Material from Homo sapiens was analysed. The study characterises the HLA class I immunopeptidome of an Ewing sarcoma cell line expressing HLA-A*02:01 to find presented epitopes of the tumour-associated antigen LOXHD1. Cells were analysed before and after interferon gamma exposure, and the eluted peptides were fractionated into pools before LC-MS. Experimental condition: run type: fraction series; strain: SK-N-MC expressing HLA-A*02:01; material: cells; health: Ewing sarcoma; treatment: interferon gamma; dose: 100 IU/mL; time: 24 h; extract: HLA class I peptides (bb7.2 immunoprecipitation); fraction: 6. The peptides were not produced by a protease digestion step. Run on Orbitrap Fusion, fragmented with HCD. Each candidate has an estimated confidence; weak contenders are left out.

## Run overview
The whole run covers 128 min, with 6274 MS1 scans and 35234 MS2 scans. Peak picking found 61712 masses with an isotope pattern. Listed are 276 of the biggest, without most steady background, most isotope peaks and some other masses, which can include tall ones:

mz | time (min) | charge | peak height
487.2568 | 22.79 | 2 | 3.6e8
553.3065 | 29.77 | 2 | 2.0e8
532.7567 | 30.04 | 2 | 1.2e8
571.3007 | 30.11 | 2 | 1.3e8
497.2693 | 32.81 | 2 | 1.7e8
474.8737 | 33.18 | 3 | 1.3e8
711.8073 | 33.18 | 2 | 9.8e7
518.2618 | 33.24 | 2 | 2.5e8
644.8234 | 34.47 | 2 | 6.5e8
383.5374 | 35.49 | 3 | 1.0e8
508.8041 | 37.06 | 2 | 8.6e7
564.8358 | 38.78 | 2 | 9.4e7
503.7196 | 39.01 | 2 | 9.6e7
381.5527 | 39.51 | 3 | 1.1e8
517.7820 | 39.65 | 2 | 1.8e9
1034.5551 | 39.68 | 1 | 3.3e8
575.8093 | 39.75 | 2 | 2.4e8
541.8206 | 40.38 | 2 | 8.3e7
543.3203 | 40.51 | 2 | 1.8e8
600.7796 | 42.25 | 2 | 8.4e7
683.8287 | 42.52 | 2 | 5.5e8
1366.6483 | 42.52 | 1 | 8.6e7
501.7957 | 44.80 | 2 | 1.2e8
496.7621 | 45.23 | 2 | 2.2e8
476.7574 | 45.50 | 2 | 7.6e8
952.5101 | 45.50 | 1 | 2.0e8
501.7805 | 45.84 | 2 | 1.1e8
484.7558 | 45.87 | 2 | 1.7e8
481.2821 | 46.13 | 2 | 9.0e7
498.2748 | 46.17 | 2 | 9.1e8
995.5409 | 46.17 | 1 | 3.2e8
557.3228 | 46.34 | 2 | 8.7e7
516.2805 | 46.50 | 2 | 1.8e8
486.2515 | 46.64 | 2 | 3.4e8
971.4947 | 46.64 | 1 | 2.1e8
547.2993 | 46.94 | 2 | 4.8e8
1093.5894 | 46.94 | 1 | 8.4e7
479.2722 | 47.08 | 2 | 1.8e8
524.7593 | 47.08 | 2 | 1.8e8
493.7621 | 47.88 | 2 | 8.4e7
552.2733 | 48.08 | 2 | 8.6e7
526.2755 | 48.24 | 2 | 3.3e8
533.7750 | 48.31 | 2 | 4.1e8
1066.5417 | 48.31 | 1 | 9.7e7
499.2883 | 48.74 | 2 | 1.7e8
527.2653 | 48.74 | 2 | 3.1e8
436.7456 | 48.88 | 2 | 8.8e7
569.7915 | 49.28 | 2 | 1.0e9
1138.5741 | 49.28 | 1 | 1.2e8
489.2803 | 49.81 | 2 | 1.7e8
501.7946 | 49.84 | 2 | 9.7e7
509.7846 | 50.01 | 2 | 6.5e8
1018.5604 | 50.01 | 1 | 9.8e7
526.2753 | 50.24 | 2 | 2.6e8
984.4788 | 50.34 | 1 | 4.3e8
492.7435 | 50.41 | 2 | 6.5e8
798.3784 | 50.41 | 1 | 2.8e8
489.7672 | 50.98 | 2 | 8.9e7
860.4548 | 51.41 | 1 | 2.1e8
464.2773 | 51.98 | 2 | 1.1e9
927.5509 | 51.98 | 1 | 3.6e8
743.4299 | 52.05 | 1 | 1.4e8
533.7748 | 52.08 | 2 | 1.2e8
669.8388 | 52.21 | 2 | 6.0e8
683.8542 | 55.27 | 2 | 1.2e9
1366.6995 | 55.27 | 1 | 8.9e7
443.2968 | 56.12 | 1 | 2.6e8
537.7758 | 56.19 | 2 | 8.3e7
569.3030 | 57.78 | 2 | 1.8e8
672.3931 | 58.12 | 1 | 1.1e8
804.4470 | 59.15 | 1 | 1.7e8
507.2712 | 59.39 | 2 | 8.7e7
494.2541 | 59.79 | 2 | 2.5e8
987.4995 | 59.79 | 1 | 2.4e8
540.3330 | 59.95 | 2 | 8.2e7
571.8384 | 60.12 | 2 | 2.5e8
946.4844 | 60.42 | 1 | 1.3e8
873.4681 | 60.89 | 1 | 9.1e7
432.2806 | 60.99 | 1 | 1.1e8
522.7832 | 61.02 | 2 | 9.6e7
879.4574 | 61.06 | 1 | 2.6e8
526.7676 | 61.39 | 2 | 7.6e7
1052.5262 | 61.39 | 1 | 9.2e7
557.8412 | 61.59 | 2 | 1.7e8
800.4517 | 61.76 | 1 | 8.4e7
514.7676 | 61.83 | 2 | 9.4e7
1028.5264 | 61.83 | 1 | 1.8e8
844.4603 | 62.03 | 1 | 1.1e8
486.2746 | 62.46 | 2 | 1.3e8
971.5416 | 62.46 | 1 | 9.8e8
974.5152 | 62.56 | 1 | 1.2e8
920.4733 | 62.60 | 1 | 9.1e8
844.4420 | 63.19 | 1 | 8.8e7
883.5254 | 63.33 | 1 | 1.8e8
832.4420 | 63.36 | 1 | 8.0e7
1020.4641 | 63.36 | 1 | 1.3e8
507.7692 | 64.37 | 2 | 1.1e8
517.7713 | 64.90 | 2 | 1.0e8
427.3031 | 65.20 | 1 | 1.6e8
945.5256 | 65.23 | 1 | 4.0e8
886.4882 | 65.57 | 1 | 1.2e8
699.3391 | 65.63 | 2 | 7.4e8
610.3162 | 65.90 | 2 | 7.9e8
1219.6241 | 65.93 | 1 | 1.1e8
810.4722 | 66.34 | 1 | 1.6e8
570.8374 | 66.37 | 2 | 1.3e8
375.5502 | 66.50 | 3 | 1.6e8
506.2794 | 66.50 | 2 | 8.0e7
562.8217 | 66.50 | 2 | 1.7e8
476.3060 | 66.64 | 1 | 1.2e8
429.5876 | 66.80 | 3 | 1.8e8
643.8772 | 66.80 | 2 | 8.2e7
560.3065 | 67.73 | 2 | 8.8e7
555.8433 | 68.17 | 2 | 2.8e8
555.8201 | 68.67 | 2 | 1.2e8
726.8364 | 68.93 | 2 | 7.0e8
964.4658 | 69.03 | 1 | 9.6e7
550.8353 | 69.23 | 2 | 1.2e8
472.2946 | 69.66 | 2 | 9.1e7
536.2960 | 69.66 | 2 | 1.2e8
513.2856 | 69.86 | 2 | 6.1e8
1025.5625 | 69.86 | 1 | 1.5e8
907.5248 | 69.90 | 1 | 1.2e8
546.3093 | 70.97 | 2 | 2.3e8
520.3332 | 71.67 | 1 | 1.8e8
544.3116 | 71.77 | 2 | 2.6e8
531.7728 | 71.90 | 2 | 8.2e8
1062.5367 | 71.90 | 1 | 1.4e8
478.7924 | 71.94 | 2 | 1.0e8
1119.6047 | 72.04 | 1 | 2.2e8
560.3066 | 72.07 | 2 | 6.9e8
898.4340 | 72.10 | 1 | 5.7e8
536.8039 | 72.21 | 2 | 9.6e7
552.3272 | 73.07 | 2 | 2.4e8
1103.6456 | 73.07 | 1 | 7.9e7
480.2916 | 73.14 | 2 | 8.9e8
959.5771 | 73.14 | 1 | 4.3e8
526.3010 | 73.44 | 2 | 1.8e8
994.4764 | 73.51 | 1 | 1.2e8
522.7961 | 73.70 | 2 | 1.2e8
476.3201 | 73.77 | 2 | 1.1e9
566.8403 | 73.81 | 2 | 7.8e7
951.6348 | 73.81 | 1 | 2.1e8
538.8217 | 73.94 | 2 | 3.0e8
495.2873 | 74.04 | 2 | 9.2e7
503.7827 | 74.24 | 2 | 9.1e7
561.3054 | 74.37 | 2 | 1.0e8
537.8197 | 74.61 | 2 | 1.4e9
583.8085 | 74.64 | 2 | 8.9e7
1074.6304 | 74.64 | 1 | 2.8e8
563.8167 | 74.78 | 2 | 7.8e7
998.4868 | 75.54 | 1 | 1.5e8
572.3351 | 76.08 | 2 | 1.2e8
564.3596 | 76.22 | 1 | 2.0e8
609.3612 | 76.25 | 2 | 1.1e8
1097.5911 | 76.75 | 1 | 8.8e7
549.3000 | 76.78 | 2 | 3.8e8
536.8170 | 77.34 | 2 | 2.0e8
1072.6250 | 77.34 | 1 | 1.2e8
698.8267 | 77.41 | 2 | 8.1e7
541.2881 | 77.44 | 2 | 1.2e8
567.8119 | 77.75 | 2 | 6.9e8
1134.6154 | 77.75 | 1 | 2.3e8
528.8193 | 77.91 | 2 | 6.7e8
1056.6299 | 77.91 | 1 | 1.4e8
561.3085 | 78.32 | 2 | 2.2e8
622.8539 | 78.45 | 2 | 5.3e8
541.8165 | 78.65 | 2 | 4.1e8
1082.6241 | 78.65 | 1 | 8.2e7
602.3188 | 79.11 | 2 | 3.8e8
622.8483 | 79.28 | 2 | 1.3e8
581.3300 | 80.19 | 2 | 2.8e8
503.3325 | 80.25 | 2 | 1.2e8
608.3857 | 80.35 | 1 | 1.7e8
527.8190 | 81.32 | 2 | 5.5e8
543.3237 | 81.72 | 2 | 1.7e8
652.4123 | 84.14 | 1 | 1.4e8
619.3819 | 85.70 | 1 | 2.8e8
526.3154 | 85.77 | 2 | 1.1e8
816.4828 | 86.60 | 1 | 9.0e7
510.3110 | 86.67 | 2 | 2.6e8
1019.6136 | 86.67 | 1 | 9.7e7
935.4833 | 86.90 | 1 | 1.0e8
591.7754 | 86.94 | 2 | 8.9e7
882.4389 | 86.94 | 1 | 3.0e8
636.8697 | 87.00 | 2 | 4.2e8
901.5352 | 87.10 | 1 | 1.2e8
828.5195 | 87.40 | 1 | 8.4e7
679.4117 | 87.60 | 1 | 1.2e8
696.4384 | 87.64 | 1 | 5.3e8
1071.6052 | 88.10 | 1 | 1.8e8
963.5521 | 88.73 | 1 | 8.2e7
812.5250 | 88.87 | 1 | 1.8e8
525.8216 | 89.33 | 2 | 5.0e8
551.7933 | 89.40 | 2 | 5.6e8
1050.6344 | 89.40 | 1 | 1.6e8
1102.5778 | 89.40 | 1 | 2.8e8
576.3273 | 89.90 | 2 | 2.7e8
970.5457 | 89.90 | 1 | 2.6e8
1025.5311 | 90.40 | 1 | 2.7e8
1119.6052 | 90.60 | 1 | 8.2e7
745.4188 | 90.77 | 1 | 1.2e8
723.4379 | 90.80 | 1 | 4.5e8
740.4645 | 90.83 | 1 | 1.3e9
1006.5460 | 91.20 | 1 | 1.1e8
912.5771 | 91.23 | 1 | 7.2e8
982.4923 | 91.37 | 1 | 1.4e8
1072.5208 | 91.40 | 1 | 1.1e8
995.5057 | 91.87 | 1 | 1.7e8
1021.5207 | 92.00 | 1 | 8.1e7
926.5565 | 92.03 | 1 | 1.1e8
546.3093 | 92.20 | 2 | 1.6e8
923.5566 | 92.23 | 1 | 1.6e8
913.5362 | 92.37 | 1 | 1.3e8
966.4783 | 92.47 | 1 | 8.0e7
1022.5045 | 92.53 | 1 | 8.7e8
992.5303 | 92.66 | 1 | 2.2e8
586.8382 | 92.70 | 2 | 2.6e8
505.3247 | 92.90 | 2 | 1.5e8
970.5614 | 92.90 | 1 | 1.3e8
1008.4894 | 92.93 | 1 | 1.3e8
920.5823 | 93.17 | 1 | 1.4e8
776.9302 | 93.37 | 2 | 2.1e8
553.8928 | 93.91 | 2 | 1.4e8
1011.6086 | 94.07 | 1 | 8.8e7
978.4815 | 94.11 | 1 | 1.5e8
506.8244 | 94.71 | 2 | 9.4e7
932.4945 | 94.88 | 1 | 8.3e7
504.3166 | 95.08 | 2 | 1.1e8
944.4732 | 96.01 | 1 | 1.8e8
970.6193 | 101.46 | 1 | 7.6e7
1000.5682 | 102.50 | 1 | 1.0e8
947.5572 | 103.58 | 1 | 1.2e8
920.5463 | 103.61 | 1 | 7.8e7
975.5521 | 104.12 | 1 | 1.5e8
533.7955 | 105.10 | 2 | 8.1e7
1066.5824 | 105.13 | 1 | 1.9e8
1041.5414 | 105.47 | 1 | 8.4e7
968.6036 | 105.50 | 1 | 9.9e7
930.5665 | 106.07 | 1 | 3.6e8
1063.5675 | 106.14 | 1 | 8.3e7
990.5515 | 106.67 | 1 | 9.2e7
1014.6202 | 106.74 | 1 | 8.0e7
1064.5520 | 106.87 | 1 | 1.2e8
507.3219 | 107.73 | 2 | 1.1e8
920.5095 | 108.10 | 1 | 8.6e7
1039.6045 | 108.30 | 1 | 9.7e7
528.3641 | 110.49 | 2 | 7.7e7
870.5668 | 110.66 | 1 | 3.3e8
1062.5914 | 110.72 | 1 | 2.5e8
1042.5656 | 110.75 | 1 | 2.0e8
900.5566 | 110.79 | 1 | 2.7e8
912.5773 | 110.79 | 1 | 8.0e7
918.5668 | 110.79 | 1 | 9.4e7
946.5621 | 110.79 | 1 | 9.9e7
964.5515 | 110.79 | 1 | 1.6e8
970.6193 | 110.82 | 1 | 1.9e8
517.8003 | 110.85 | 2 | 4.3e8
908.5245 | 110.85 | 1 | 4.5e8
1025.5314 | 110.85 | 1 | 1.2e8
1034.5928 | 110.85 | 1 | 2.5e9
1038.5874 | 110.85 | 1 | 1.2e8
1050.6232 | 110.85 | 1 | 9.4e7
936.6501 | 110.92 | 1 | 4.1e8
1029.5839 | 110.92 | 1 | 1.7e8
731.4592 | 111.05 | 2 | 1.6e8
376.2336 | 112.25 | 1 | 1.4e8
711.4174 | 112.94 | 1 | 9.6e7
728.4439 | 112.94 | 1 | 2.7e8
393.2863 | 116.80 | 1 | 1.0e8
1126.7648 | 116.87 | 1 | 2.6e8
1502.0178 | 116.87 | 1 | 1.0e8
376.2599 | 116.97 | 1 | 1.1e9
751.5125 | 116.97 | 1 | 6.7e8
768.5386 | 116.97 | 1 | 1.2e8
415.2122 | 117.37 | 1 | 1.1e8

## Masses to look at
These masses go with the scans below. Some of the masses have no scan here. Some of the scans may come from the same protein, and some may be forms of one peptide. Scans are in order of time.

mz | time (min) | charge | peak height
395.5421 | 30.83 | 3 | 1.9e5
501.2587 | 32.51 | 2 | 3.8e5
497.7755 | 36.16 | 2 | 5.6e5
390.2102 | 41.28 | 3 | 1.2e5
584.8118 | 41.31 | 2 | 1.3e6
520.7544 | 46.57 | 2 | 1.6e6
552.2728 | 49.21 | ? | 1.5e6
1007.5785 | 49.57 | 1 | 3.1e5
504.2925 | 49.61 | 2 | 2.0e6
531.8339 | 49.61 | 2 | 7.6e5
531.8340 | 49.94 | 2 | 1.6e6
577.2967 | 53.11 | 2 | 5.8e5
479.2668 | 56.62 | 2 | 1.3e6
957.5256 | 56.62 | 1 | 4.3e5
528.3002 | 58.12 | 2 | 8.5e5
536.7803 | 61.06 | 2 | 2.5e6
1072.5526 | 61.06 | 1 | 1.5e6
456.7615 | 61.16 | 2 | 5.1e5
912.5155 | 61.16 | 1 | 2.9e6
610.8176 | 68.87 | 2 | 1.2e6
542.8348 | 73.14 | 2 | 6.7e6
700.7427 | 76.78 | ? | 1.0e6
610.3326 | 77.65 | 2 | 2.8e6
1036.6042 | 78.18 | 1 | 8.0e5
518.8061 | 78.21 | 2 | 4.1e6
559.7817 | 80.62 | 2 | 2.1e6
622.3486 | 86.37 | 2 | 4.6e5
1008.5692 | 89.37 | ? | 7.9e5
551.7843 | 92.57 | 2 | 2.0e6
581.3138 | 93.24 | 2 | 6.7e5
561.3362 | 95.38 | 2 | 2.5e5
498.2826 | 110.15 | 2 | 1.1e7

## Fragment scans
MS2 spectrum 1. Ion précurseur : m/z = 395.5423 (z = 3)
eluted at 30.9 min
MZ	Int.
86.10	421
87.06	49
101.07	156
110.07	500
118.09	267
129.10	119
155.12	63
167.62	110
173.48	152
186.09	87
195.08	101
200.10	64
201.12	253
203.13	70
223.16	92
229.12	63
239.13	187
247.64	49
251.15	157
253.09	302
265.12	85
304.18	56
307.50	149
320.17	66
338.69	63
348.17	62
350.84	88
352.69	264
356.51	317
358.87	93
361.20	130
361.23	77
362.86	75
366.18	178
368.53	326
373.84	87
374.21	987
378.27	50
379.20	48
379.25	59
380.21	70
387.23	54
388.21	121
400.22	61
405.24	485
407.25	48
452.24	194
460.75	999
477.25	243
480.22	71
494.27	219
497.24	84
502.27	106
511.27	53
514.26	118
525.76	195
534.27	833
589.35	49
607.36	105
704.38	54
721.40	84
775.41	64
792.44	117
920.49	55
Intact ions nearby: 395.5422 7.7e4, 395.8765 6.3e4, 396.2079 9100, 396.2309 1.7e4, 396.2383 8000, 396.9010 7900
Best hit: KLHDINAQM(+15.99)V, firm, 99%
Fragment annotation:
118.09 → y1
265.12 → y2
379.25 → b3
494.27 → b4
247.64 → b4^2+
607.36 → b5
304.18 → b5^2+
721.40 → b6
361.20 → b6^2+
792.44 → b7
920.49 → b8
460.75 → b8^2+
534.27 → b9^2+
201.12 → y2-64
400.22 → y4-64
514.26 → y5-64
361.23 → b3-18
477.25 → b4-17
239.13 → b4-17^2+
589.35 → b5-18
704.38 → b6-17
352.69 → b6-17^2+
775.41 → b7-17
388.21 → b7-17^2+
452.24 → b8-17^2+
525.76 → b9-17^2+
374.21 → p-64^3+
186.09 → int. NA
200.10 → int. AQ
223.16 → int. LH-28
229.12 → int. DI
251.15 → int. LH
253.09 → int. HD
366.18 → int. LHD
480.22 → int. HDIN
86.10 → L/I immonium
87.06 → N immonium
101.07 → Q immonium
110.07 → H immonium

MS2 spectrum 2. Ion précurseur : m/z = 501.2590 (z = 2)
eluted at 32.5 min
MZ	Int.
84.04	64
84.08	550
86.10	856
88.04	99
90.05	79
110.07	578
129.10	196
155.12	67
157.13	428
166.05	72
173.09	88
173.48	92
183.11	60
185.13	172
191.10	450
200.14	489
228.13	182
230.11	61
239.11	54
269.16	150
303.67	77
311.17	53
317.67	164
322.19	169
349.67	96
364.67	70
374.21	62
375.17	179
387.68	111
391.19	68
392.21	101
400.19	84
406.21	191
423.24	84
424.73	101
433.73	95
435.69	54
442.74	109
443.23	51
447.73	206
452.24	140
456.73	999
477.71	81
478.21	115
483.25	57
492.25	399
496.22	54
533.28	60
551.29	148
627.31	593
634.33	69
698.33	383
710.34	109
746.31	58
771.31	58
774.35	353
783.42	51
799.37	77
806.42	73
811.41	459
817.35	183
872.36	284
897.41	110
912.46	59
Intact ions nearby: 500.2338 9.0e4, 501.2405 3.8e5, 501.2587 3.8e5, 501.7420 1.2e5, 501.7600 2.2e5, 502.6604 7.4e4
Best hit: ALHTQM(+15.99)LTA, firm, 99%
Fragment annotation:
90.05 → y1
191.10 → y2
185.13 → b2
322.19 → b3
423.24 → b4
551.29 → b5
698.33 → b6
349.67 → b6^2+
811.41 → b7
406.21 → b7^2+
912.46 → b8
456.73 → b8^2+
173.09 → y2-18
799.37 → y7-18
400.19 → y7-18^2+
533.28 → b5-18
634.33 → b6-64
447.73 → b8-18^2+
157.13 → a2
783.42 → a7
492.25 → p-18^2+
230.11 → int. TQ
239.11 → int. HT
84.04 → Q-17 immonium
86.10 → L/I immonium
110.07 → H immonium

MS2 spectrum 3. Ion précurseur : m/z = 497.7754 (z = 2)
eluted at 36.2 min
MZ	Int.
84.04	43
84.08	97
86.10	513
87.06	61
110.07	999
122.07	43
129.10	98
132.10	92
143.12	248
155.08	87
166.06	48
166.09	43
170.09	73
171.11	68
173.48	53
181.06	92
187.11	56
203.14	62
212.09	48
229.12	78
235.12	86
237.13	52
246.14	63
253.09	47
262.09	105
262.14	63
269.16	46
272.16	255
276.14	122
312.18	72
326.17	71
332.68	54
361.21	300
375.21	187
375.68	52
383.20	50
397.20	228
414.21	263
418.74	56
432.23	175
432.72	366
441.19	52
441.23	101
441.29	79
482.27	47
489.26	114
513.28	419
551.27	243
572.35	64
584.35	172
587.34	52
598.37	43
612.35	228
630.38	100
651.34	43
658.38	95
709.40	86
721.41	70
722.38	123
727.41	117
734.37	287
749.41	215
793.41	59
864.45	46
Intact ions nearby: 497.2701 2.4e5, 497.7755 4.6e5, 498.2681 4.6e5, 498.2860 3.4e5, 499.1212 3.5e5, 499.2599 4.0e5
Best hit: GLARDVHNL, firm, 99%
Fragment annotation:
132.10 → y1
246.14 → y2
383.20 → y3
482.27 → y4
171.11 → b2
513.28 → b5
612.35 → b6
749.41 → b7
375.21 → b7^2+
432.23 → b8^2+
229.12 → y2-17
143.12 → a2
584.35 → a6
721.41 → a7
489.26 → p-17^2+
237.13 → int. VH
86.10 → L/I immonium
87.06 → N immonium
110.07 → H immonium

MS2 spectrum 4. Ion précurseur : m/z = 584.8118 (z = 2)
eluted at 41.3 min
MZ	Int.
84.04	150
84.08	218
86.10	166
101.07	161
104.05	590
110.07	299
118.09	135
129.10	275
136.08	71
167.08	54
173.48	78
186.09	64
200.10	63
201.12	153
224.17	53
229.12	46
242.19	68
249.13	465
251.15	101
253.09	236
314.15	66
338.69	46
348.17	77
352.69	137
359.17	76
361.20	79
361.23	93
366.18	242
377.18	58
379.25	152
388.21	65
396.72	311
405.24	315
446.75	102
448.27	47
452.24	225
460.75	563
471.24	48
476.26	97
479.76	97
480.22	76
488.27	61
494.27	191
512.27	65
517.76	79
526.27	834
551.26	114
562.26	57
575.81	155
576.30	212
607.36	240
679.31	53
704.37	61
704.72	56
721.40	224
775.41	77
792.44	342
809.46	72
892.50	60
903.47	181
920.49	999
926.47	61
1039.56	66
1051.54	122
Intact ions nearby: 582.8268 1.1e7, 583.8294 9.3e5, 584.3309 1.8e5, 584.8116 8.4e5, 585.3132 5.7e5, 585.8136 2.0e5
Relative to scan 1, the neutral mass is about 16.00 Da lighter. Shared peaks include scan 1's b4, b5, b6, b6^2+, b7, b8, b8^2+ and y1. Moved by the same mass, divided by the ion's charge: scan 1's b9^2+ to 526.27, y2 to 249.13.
Best hit: KLHDINAQMV, firm, 99%
Fragment annotation:
118.09 → y1
249.13 → y2
377.18 → y3
562.26 → y5
242.19 → b2
379.25 → b3
494.27 → b4
607.36 → b5
721.40 → b6
361.20 → b6^2+
792.44 → b7
396.72 → b7^2+
920.49 → b8
460.75 → b8^2+
1051.54 → b9
526.27 → b9^2+
359.17 → y3-18
224.17 → b2-18
361.23 → b3-18
476.26 → b4-18
704.37 → b6-17
352.69 → b6-17^2+
775.41 → b7-17
388.21 → b7-17^2+
903.47 → b8-17
452.24 → b8-17^2+
517.76 → b9-17^2+
892.50 → a8
575.81 → p-18^2+
576.30 → p-17^2+
186.09 → int. NA
200.10 → int. AQ
201.12 → int. DI-28
229.12 → int. DI
251.15 → int. LH
253.09 → int. HD
314.15 → int. NAQ
366.18 → int. LHD
480.22 → int. HDIN
84.04 → Q-17 immonium
84.08 → K-17 immonium
86.10 → L/I immonium
101.07 → Q immonium
104.05 → M immonium
110.07 → H immonium

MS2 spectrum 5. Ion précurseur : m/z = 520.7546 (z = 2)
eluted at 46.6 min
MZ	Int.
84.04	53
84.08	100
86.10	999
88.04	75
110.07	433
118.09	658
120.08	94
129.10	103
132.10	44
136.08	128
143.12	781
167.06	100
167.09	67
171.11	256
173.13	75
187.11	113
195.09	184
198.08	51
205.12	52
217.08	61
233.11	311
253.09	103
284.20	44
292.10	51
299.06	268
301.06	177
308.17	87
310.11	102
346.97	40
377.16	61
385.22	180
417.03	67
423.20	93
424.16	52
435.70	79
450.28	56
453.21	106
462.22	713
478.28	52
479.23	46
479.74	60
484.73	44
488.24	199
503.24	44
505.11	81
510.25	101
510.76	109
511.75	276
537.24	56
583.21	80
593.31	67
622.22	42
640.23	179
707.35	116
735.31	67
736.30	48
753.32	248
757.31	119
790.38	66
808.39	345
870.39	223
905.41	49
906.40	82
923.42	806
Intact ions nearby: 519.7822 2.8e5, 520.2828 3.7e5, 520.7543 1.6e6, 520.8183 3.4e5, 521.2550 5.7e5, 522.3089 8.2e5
Best hit: GLLGHDNTDV, firm, 99%
Fragment annotation:
118.09 → y1
233.11 → y2
757.31 → y7
870.39 → y8
435.70 → y8^2+
171.11 → b2
284.20 → b3
478.28 → b5
593.31 → b6
707.35 → b7
808.39 → b8
923.42 → b9
462.22 → b9^2+
790.38 → b8-18
905.41 → b9-18
906.40 → b9-17
453.21 → b9-18^2+
143.12 → a2
450.28 → a5
511.75 → p-18^2+
167.09 → int. GH-28
195.09 → int. GH
217.08 → int. TD
253.09 → int. HD
308.17 → int. LGH
310.11 → int. GHD
423.20 → int. LGHD
424.16 → int. GHDN
86.10 → L/I immonium
88.04 → D immonium
110.07 → H immonium

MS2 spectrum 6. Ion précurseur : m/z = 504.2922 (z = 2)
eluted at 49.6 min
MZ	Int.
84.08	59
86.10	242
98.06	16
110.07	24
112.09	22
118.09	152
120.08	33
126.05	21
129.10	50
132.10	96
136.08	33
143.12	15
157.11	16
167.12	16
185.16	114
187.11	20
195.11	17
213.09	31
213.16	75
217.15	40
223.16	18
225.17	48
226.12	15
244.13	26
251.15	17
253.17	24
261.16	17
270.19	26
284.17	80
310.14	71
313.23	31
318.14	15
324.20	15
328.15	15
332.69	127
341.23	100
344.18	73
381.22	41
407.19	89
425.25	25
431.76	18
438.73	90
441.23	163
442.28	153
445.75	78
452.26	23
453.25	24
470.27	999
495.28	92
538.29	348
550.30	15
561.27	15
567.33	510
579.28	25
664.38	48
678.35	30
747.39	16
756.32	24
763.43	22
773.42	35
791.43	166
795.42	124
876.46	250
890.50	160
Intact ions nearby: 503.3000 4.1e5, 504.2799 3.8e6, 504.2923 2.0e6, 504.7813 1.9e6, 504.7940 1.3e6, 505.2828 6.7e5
Best hit: VIDKYTAVV, good, 90%
Fragment annotation:
118.09 → y1
217.15 → y2
795.42 → y7
213.16 → b2
791.43 → b7
890.50 → b8
445.75 → b8^2+
773.42 → b7-18
185.16 → a2
763.43 → a7
407.19 → int. DKY
84.08 → K-17 immonium
86.10 → L/I immonium
136.08 → Y immonium
Likely interfering peptide: RLAEPPPDL, 2+, precursor 504.28. Ions: y1 132.10, b2 270.19, b3 341.23, y3 344.18, y4 441.23, b4 470.27, y5 538.29, b5 567.33, b6 664.38, b8 876.46

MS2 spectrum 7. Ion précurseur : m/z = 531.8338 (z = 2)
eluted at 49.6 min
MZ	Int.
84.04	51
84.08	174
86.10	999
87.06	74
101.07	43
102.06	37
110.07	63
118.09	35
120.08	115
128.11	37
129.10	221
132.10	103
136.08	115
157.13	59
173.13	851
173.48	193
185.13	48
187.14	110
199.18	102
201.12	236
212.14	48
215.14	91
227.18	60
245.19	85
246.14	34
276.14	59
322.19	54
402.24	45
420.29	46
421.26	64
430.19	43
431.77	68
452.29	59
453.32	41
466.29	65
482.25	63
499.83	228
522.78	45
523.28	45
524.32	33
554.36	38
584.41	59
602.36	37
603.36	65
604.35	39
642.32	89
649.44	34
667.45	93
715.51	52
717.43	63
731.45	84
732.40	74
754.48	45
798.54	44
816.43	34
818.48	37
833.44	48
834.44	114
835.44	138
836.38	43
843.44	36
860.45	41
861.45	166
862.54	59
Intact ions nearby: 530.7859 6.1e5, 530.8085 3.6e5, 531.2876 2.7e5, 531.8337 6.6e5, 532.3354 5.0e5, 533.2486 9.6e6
Best hit: SLM(+15.99)KKITLL, firm, 99%
Fragment annotation:
132.10 → y1
245.19 → y2
715.51 → y6
862.54 → y7
431.77 → y7^2+
201.12 → b2
604.35 → b5
717.43 → b6
818.48 → b7
466.29 → b8^2+
227.18 → y2-18
798.54 → y7-64
754.48 → b7-64
173.13 → a2
499.83 → p-64^2+
187.14 → int. IT-28
215.14 → int. IT
276.14 → int. M(+15.99)K
84.08 → K-17 immonium
86.10 → L/I immonium

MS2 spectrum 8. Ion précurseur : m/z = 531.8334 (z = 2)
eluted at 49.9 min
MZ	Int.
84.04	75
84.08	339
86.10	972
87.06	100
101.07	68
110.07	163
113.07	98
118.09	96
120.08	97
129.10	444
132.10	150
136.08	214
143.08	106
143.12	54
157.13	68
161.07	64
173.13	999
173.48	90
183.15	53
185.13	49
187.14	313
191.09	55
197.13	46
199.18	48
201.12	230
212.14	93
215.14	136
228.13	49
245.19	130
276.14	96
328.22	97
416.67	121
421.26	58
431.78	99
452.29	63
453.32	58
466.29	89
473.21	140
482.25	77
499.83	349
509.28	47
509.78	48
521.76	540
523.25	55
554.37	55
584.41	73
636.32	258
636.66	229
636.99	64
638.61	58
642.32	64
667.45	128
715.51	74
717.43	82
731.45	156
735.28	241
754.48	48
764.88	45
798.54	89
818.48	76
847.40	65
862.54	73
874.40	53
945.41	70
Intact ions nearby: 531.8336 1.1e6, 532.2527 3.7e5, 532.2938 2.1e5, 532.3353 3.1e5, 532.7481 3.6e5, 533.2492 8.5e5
The same precursor as scan 7 and at about the same time. Recurring here: scan 7's b6, b7, b8^2+, y1, y2, y6, y7 and y7^2+.
Best hit: SLM(+15.99)KKITLL, firm, 99%
Fragment annotation:
132.10 → y1
245.19 → y2
715.51 → y6
862.54 → y7
431.78 → y7^2+
201.12 → b2
717.43 → b6
818.48 → b7
466.29 → b8^2+
328.22 → y3-18
798.54 → y7-64
754.48 → b7-64
173.13 → a2
499.83 → p-64^2+
84.08 → K-17 immonium
86.10 → L/I immonium

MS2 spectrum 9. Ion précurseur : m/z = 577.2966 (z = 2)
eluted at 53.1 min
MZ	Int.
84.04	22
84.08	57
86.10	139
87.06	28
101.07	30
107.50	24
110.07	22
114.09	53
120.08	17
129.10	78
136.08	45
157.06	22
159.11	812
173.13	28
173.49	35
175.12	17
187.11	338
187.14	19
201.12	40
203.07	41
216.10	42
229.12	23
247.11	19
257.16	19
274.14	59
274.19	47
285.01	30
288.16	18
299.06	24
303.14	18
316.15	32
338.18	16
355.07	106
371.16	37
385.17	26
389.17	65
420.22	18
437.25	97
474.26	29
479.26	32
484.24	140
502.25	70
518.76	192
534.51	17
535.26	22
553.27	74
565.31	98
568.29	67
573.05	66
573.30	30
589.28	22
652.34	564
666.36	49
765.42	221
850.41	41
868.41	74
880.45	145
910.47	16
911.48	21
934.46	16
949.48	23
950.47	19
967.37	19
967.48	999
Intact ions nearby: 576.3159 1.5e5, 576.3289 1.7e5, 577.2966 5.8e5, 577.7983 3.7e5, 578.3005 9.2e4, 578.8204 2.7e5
Best hit: SVSDISQYRV, firm, 99%
Fragment annotation:
274.19 → y2
437.25 → y3
565.31 → y4
652.34 → y5
765.42 → y6
880.45 → y7
967.48 → y8
484.24 → y8^2+
187.11 → b2
274.14 → b3
389.17 → b4
502.25 → b5
589.28 → b6
518.76 → b9^2+
257.16 → y2-17
420.22 → y3-17
949.48 → y8-18
371.16 → b4-18
159.11 → a2
474.26 → a5
568.29 → p-18^2+
173.13 → int. IS-28
201.12 → int. IS
203.07 → int. SD
216.10 → int. SQ
229.12 → int. DI
316.15 → int. SDI
535.26 → int. SQYR
84.04 → Q-17 immonium
86.10 → L/I immonium
101.07 → Q immonium
136.08 → Y immonium

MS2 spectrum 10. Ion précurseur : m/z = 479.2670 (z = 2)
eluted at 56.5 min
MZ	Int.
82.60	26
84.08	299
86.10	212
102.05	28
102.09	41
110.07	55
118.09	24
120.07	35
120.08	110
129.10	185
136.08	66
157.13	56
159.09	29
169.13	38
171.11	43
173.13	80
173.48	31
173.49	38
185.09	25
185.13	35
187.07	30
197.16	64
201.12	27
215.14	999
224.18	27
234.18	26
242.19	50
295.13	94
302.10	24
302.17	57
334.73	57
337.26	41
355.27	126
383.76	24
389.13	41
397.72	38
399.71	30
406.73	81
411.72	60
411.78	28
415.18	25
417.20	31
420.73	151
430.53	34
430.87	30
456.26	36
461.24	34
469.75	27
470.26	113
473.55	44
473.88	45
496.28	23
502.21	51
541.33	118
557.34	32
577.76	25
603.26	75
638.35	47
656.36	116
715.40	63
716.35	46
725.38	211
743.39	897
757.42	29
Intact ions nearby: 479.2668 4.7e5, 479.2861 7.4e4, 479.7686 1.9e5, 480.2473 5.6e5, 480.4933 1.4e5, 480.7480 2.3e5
Best hit: KLLGEDSPV, firm, 99%
Fragment annotation:
118.09 → y1
215.14 → y2
302.17 → y3
417.20 → y4
603.26 → y6
716.35 → y7
242.19 → b2
355.27 → b3
541.33 → b5
656.36 → b6
743.39 → b7
420.73 → b8^2+
224.18 → b2-18
337.26 → b3-18
638.35 → b6-18
725.38 → b7-18
411.72 → b8-18^2+
715.40 → a7
470.26 → p-18^2+
171.11 → int. LG
185.09 → int. SP
187.07 → int. GE
302.10 → int. GED
389.13 → int. GEDS
415.18 → int. LGED
84.08 → K-17 immonium
86.10 → L/I immonium
102.05 → E immonium

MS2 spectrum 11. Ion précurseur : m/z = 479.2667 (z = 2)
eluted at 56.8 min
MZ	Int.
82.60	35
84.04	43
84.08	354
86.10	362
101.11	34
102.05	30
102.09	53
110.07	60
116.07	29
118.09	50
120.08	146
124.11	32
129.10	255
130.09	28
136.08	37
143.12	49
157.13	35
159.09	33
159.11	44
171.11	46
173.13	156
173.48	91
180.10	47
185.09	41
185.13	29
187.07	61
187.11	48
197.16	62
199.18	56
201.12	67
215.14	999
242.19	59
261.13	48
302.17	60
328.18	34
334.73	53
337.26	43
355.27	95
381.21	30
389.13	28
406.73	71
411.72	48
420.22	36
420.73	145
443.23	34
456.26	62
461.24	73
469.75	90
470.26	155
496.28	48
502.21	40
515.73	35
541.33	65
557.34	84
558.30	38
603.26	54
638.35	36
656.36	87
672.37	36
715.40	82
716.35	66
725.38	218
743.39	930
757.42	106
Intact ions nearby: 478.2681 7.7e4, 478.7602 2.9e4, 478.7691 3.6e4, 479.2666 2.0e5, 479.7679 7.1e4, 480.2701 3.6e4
Same precursor as scan 10 and at about the same time. Recurring here: that scan's b6, b7, b8^2+, y1, y2, y3, y6 and y7.
Best hit: KLLGEDSPV, firm, 99%
Fragment annotation:
118.09 → y1
215.14 → y2
302.17 → y3
603.26 → y6
716.35 → y7
242.19 → b2
355.27 → b3
541.33 → b5
656.36 → b6
743.39 → b7
420.73 → b8^2+
337.26 → b3-18
638.35 → b6-18
725.38 → b7-18
411.72 → b8-18^2+
101.11 → a1
715.40 → a7
470.26 → p-18^2+
143.12 → int. LG-28
171.11 → int. LG
185.09 → int. SP
187.07 → int. GE
389.13 → int. GEDS
84.04 → E-18 immonium
84.08 → K-17 immonium
86.10 → L/I immonium
102.05 → E immonium

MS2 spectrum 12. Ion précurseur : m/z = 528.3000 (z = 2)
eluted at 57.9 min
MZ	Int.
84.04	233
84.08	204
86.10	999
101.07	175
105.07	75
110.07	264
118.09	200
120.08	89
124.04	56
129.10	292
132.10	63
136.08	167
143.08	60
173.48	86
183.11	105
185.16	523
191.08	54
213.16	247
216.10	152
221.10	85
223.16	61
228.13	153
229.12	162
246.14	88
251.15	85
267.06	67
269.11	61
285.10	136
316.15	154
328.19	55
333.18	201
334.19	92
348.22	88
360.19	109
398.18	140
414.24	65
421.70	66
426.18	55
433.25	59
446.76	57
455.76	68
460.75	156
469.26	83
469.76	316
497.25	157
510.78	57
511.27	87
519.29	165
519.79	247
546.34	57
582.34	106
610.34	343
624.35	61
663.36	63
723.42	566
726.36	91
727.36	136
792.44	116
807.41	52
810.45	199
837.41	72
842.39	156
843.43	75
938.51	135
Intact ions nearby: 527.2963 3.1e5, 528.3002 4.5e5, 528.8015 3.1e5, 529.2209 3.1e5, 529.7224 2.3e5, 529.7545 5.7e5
Best hit: VIM(+15.99)HLLSQV, firm, 99%
Fragment annotation:
118.09 → y1
246.14 → y2
333.18 → y3
843.43 → y7
213.16 → b2
360.19 → b3
497.25 → b4
610.34 → b5
723.42 → b6
810.45 → b7
938.51 → b8
469.76 → b8^2+
228.13 → y2-18
229.12 → y2-17
316.15 → y3-17
433.25 → b4-64
546.34 → b5-64
792.44 → b7-18
460.75 → b8-18^2+
185.16 → a2
469.26 → a4
582.34 → a5
519.29 → p-18^2+
519.79 → p-17^2+
216.10 → int. SQ
223.16 → int. HL-28
251.15 → int. HL
285.10 → int. M(+15.99)H
398.18 → int. IM(+15.99)H
511.27 → int. IM(+15.99)HL
84.04 → Q-17 immonium
86.10 → L/I immonium
101.07 → Q immonium
110.07 → H immonium

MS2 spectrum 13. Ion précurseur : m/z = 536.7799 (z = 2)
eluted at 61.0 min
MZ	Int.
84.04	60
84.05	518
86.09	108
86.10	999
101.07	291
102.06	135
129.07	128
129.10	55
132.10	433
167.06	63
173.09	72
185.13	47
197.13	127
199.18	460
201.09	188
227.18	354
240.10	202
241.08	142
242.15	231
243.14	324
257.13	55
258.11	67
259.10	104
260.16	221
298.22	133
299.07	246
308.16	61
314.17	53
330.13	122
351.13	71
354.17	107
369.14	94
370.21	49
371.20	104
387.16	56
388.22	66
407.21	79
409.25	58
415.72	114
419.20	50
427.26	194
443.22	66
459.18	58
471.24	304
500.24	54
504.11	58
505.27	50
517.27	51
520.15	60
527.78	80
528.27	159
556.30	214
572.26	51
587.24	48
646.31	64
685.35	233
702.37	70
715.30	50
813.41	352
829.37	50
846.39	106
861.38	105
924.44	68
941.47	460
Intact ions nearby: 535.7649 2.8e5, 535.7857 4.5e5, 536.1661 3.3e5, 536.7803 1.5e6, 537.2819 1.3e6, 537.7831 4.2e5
Best hit: LLAEEEQQL, firm, 99%
Fragment annotation:
132.10 → y1
260.16 → y2
388.22 → y3
517.27 → y4
646.31 → y5
846.39 → y7
227.18 → b2
298.22 → b3
427.26 → b4
556.30 → b5
685.35 → b6
813.41 → b7
941.47 → b8
242.15 → y2-18
243.14 → y2-17
370.21 → y3-18
371.20 → y3-17
500.24 → y4-17
829.37 → y7-17
409.25 → b4-18
924.44 → b8-17
199.18 → a2
527.78 → p-18^2+
528.27 → p-17^2+
173.09 → int. AE-28
185.13 → int. LA
201.09 → int. AE
240.10 → int. EQ-18
241.08 → int. EE-18
257.13 → int. QQ
258.11 → int. EQ
259.10 → int. EE
314.17 → int. LAE
330.13 → int. AEE
369.14 → int. EEQ-18
387.16 → int. EEQ
443.22 → int. LAEE
459.18 → int. AEEE
84.05 → E-18 immonium
86.10 → L/I immonium
101.07 → Q immonium
102.06 → E immonium

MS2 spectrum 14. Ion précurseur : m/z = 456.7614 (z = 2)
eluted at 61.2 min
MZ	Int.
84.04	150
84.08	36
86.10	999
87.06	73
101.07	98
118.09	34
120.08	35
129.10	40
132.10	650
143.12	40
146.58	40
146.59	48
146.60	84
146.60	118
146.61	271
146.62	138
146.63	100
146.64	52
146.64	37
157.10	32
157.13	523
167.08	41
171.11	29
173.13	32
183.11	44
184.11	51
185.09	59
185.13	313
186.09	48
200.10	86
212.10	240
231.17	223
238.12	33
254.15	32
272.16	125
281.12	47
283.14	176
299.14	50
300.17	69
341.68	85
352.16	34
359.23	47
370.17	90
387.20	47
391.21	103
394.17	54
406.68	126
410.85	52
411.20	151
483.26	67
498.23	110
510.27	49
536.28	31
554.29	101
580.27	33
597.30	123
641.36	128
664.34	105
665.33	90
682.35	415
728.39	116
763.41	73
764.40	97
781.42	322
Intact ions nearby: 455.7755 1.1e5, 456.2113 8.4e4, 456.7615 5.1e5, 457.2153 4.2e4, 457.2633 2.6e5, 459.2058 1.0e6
Best hit: ALSPNAQVL, firm, 99%
Fragment annotation:
132.10 → y1
231.17 → y2
359.23 → y3
641.36 → y6
728.39 → y7
185.13 → b2
272.16 → b3
483.26 → b5
554.29 → b6
682.35 → b7
781.42 → b8
254.15 → b3-18
536.28 → b6-18
664.34 → b7-18
665.33 → b7-17
763.41 → b8-18
764.40 → b8-17
157.13 → a2
157.10 → int. SP-28
167.08 → int. SP-18
184.11 → int. PN-28
185.09 → int. SP
186.09 → int. NA
200.10 → int. AQ
212.10 → int. PN
281.12 → int. SPN-18
283.14 → int. PNA
299.14 → int. SPN
370.17 → int. SPNA
411.20 → int. PNAQ
510.27 → int. PNAQV
84.04 → Q-17 immonium
86.10 → L/I immonium
87.06 → N immonium
101.07 → Q immonium

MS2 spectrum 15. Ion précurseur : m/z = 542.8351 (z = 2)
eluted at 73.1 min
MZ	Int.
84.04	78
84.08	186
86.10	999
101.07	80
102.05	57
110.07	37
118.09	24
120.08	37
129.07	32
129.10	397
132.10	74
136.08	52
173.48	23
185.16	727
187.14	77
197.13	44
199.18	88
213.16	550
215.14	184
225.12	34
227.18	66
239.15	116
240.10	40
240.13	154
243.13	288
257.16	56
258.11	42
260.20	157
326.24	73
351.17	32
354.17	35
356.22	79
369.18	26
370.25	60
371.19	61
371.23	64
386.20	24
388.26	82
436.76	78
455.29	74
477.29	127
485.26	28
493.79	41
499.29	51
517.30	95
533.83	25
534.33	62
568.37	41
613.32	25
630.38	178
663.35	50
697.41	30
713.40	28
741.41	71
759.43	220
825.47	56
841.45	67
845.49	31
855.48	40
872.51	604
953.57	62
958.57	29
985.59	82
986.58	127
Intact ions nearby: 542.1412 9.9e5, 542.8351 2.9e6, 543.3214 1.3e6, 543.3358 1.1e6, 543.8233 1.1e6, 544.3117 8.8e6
Best hit: VLLEIQKEL, fair, 80%; else VLLELEKIQ, speculative, 10%
The fragments do not clearly separate these candidates.
Fragment annotation for the leading candidate:
132.10 → y1
517.30 → y4
630.38 → y5
759.43 → y6
872.51 → y7
436.76 → y7^2+
985.59 → y8
213.16 → b2
326.24 → b3
455.29 → b4
568.37 → b5
953.57 → b8
477.29 → b8^2+
243.13 → y2-18
371.23 → y3-18
499.29 → y4-18
741.41 → y6-18
855.48 → y7-17
185.16 → a2
533.83 → p-18^2+
534.33 → p-17^2+
199.18 → int. LL-28
227.18 → int. LL
257.16 → int. QK
356.22 → int. LLE
370.25 → int. IQK
371.19 → int. EIQ
386.20 → int. QKE
84.04 → E-18 immonium
84.08 → K-17 immonium
86.10 → L/I immonium
101.07 → Q immonium
102.05 → E immonium

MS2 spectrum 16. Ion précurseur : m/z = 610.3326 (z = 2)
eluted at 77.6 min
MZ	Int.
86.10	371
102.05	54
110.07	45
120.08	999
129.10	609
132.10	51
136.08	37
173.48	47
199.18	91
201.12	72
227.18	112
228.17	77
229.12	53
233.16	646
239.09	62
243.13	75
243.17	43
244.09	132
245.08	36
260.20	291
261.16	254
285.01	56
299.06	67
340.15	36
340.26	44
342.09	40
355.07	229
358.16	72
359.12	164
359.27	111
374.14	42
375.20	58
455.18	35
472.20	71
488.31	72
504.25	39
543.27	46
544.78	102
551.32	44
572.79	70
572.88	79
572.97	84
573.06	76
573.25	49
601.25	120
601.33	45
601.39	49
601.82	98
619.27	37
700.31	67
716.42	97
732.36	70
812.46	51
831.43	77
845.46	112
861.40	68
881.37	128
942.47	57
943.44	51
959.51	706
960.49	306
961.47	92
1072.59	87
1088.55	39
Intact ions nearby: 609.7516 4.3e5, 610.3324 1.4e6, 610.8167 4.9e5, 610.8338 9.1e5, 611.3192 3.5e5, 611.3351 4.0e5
Best hit: FLNEDLEVKI, firm, 99%
Fragment annotation:
132.10 → y1
260.20 → y2
359.27 → y3
488.31 → y4
601.39 → y5
716.42 → y6
845.46 → y7
959.51 → y8
1072.59 → y9
261.16 → b2
375.20 → b3
504.25 → b4
619.27 → b5
732.36 → b6
861.40 → b7
544.78 → b9^2+
243.17 → y2-17
943.44 → b8-17
233.16 → a2
601.33 → p-18^2+
601.82 → p-17^2+
201.12 → int. DL-28
228.17 → int. VK
229.12 → int. DL
243.13 → int. LE
244.09 → int. NE
245.08 → int. ED
340.15 → int. EDL-18
358.16 → int. EDL
359.12 → int. NED
472.20 → int. LNED
86.10 → L/I immonium
102.05 → E immonium
120.08 → F immonium

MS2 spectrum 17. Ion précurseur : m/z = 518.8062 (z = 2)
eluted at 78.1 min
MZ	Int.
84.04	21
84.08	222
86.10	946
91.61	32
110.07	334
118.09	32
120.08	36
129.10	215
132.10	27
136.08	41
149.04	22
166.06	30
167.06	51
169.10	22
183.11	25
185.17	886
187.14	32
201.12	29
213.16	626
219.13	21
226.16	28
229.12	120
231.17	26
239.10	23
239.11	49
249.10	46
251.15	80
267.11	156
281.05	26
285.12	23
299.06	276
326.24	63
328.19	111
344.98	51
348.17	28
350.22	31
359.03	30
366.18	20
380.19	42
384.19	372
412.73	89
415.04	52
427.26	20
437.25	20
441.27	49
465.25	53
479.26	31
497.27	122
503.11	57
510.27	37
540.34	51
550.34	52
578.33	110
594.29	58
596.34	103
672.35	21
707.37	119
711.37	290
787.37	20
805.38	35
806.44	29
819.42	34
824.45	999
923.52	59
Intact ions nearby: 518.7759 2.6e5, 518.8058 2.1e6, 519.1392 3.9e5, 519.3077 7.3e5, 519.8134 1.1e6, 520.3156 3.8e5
Best hit: LVIDVIHEV, firm, 99%
Fragment annotation:
118.09 → y1
384.19 → y3
497.27 → y4
596.34 → y5
711.37 → y6
824.45 → y7
412.73 → y7^2+
923.52 → y8
213.16 → b2
326.24 → b3
441.27 → b4
540.34 → b5
229.12 → y2-18
366.18 → y3-18
479.26 → y4-18
578.33 → y5-18
806.44 → y7-18
185.17 → a2
239.11 → int. HE-28
249.10 → int. HE-18
251.15 → int. IH
267.11 → int. HE
328.19 → int. VID
350.22 → int. VIH
380.19 → int. IHE
427.26 → int. VIDV
465.25 → int. DVIH
84.04 → E-18 immonium
86.10 → L/I immonium
110.07 → H immonium

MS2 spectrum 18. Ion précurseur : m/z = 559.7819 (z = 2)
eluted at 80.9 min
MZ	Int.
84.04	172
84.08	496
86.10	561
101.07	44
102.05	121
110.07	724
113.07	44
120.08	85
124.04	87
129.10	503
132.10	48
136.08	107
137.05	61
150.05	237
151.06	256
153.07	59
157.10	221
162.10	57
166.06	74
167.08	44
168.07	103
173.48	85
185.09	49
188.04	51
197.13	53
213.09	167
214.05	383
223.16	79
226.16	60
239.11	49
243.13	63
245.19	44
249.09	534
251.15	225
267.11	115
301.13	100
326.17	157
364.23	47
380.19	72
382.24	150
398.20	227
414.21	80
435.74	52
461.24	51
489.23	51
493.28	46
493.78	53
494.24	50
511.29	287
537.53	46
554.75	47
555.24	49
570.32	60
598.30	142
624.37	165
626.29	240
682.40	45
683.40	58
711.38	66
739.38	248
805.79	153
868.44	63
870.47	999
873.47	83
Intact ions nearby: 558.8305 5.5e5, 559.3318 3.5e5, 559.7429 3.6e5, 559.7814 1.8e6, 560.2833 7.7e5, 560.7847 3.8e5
Best hit: TM(+15.99)PDLYHLL, firm, 99%
Fragment annotation:
132.10 → y1
245.19 → y2
382.24 → y3
870.47 → y7
435.74 → y7^2+
249.09 → b2
494.24 → b8^2+
364.23 → y3-18
185.09 → b2-64
326.17 → int. PDL
414.21 → int. LYH
489.23 → int. PDLY
626.29 → int. PDLYH
739.38 → int. PDLYHL
86.10 → L/I immonium
110.07 → H immonium
136.08 → Y immonium

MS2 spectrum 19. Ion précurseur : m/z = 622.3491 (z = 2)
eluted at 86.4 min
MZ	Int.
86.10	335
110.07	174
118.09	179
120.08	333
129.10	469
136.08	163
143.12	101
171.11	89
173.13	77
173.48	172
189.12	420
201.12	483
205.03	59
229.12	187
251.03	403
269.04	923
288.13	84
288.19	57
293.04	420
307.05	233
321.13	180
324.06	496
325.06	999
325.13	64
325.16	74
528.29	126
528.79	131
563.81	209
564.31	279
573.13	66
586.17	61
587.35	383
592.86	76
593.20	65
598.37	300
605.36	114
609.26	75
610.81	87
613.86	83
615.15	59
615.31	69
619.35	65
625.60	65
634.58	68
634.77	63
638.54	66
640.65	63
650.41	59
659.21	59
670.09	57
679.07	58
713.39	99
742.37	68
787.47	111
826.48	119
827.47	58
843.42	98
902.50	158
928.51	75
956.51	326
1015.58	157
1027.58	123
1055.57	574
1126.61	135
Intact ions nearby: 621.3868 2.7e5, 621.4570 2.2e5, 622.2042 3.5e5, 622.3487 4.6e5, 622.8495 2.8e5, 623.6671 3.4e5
Best hit: DLLDERTLVAV, firm, 99%
Fragment annotation:
118.09 → y1
189.12 → y2
288.19 → y3
787.47 → y7
902.50 → y8
1015.58 → y9
229.12 → b2
742.37 → b6
843.42 → b7
956.51 → b8
1055.57 → b9
528.29 → b9^2+
1126.61 → b10
563.81 → b10^2+
171.11 → y2-18
201.12 → a2
928.51 → a8
1027.58 → a9
86.10 → L/I immonium
528.79 → b9^2+ iso1
564.31 → b10^2+ iso1

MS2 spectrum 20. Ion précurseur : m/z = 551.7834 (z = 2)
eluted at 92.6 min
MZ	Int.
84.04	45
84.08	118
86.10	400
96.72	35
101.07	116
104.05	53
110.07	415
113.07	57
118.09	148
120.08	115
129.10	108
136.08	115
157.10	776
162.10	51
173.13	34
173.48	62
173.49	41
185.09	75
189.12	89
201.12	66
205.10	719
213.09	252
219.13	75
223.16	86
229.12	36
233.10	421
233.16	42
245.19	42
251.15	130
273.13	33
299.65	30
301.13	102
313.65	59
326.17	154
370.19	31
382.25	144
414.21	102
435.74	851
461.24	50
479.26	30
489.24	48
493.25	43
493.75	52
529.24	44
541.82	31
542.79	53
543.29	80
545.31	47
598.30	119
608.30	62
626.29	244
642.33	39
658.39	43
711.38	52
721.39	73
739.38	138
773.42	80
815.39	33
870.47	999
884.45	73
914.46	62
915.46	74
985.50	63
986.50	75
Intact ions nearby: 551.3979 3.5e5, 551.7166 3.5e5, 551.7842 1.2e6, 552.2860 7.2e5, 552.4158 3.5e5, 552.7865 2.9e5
Against scan 18, the neutral mass is about 16.00 Da lighter. The peaks in common include that scan's y2, y3, y7 and y7^2+. Moved by the same mass: scan 18's b2 to 233.10.
Best hit: TMPDLYHLL, firm, 99%
Fragment annotation:
245.19 → y2
382.25 → y3
545.31 → y4
658.39 → y5
773.42 → y6
870.47 → y7
435.74 → y7^2+
233.10 → b2
205.10 → a2
185.09 → int. PD-28
201.12 → int. DL-28
213.09 → int. PD
223.16 → int. HL-28
229.12 → int. DL
251.15 → int. HL
273.13 → int. YH-28
301.13 → int. YH
326.17 → int. PDL
414.21 → int. LYH
489.24 → int. PDLY
529.24 → int. DLYH
626.29 → int. PDLYH
739.38 → int. PDLYHL
86.10 → L/I immonium
104.05 → M immonium
110.07 → H immonium
136.08 → Y immonium

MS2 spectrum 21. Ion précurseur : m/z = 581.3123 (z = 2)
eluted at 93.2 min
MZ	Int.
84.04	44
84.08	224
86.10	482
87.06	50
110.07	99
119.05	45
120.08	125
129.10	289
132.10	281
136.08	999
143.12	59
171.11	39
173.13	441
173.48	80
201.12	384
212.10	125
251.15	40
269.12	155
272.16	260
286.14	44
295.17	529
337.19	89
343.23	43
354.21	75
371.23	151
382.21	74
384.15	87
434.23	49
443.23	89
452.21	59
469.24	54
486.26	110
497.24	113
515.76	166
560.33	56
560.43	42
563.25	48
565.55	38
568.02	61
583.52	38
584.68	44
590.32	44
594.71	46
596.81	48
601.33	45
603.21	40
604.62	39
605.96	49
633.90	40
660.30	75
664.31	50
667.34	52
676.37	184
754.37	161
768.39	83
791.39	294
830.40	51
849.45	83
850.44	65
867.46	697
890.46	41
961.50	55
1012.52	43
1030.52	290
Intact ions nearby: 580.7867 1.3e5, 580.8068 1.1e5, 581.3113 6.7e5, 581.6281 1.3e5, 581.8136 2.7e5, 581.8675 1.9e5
Best hit: SLAVDPNGIYL, tentative, 50%; else SLAVDPNGLYL, tentative, 50%
These differ only by I and L, which have the same mass.
Fragment annotation for the leading candidate:
132.10 → y1
295.17 → y2
676.37 → y6
791.39 → y7
890.46 → y8
961.50 → y9
201.12 → b2
272.16 → b3
371.23 → b4
486.26 → b5
754.37 → b8
867.46 → b9
1030.52 → b10
849.45 → b9-18
850.44 → b9-17
1012.52 → b10-18
173.13 → a2
343.23 → a4
143.12 → int. AV-28
171.11 → int. AV
212.10 → int. PN
269.12 → int. PNG
286.14 → int. AVD
382.21 → int. PNGI
384.15 → int. DPNG
86.10 → L/I immonium
87.06 → N immonium
136.08 → Y immonium

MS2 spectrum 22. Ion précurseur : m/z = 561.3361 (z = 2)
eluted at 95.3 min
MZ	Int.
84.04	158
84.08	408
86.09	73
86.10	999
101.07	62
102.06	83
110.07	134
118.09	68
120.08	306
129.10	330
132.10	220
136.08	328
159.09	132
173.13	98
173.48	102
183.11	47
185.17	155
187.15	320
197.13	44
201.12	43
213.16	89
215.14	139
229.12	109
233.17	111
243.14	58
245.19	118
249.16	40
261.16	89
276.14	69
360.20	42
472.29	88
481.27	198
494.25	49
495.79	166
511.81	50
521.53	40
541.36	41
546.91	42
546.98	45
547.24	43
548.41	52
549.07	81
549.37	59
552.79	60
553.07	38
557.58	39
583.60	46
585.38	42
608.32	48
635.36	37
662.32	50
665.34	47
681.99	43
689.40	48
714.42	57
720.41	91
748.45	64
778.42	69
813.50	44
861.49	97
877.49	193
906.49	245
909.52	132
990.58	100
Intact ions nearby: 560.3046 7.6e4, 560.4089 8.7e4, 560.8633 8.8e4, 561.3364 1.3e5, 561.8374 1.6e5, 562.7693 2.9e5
Best hit: VLM(+15.99)KFLELL, firm, 99%
Fragment annotation:
132.10 → y1
245.19 → y2
909.52 → y7
511.81 → y8^2+
213.16 → b2
360.20 → b3
635.36 → b5
748.45 → b6
877.49 → b7
990.58 → b8
495.79 → b8^2+
813.50 → b7-64
185.17 → a2
84.04 → E-18 immonium
84.08 → K-17 immonium
86.10 → L/I immonium
102.06 → E immonium
120.08 → F immonium

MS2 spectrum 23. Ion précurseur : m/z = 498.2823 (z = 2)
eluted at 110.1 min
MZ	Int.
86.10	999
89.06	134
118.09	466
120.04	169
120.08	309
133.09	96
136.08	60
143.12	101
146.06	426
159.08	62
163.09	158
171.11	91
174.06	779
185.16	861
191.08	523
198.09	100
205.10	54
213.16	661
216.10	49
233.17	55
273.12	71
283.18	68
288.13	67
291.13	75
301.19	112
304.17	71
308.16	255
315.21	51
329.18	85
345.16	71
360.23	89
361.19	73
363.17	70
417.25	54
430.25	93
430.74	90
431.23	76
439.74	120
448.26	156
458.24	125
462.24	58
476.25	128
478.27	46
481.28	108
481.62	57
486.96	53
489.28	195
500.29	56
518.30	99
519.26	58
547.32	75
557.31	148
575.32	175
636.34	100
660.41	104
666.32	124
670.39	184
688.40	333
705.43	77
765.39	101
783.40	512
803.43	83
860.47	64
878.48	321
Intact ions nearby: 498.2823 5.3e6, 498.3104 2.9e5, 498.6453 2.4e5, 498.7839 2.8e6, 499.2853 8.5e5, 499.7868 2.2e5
Best hit: VLPEGPVWV, firm, 99%
Fragment annotation:
118.09 → y1
304.17 → y2
500.29 → y4
557.31 → y5
783.40 → y7
213.16 → b2
878.48 → b8
765.39 → y7-18
478.27 → b5-18
575.32 → b6-18
860.47 → b8-18
185.16 → a2
489.28 → p-18^2+
666.32 → int. PEGPVW
86.10 → L/I immonium

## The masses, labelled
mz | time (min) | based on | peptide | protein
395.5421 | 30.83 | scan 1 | KLHDINAQM(+15.99)V | AP2B1
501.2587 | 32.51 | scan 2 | ALHTQM(+15.99)LTA | TLN1
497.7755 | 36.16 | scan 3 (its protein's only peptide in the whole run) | GLARDVHNL | FGFR3 (rests on one peptide)
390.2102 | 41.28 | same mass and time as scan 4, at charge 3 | KLHDINAQMV | AP2B1
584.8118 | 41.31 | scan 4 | KLHDINAQMV | AP2B1
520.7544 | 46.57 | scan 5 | GLLGHDNTDV | CTNNBL1
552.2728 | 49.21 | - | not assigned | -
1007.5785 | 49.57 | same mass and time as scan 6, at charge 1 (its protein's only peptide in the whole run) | VIDKYTAVV | KIN (rests on one peptide)
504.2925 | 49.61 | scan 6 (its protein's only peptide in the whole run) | VIDKYTAVV | KIN (rests on one peptide)
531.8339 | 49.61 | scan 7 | SLM(+15.99)KKITLL | PLK1
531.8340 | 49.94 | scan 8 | SLM(+15.99)KKITLL | PLK1
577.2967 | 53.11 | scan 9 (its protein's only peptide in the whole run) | SVSDISQYRV | EPS8 (rests on one peptide)
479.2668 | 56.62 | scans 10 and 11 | KLLGEDSPV | RNPEPL1
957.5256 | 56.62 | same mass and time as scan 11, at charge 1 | KLLGEDSPV | RNPEPL1
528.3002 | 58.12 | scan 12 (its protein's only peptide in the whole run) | VIM(+15.99)HLLSQV | OSBPL9 (rests on one peptide)
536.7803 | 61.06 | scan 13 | LLAEEEQQL | TRIM11
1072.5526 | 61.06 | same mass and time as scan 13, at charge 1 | LLAEEEQQL | TRIM11
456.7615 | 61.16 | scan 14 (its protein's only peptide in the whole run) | ALSPNAQVL | TBL2 (rests on one peptide)
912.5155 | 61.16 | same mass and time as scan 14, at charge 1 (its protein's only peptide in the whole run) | ALSPNAQVL | TBL2 (rests on one peptide)
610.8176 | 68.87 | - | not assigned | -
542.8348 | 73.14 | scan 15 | VLLEIQKEL (uncertain) | PSAT1, if the peptide is right
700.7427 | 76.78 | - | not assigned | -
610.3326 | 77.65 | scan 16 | FLNEDLEVKI | PLK1
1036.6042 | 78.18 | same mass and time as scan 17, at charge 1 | LVIDVIHEV | RNPEPL1
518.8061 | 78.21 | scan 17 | LVIDVIHEV | RNPEPL1
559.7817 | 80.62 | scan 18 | TM(+15.99)PDLYHLL | CTNNBL1
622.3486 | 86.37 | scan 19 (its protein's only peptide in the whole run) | DLLDERTLVAV | UTP4 (rests on one peptide)
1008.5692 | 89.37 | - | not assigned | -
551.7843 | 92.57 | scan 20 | TMPDLYHLL | CTNNBL1
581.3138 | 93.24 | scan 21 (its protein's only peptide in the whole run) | SLAVDPNGIYL (I or L uncertain) | STRN3 (or a close relative) (rests on one peptide)
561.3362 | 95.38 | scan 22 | VLM(+15.99)KFLELL | AP2B1
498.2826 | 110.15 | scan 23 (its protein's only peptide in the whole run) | VLPEGPVWV | HSPG2 (rests on one peptide)

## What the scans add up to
- Scans 1, 4 and 22: 2 peptides of AP-2 complex subunit beta (AP2B1, P63010). These scans cover residues 147-156 and 262-270 of its 937 residues.
- Scans 5, 18 and 20: 2 peptides of Beta-catenin-like protein 1 (CTNNBL1, Q8WYA6). These scans cover residues 129-137 and 148-157 of its 563 residues.
- Scans 7, 8 and 16: 2 peptides of Serine/threonine-protein kinase PLK1 (PLK1, P53350). These scans cover residues 183-192 and 471-479 of its 603 residues.
- Scans 10, 11 and 17: 2 peptides of Aminopeptidase RNPEPL1 (RNPEPL1, Q9HAU8). These scans cover residues 347-355 and 412-420 of its 725 residues.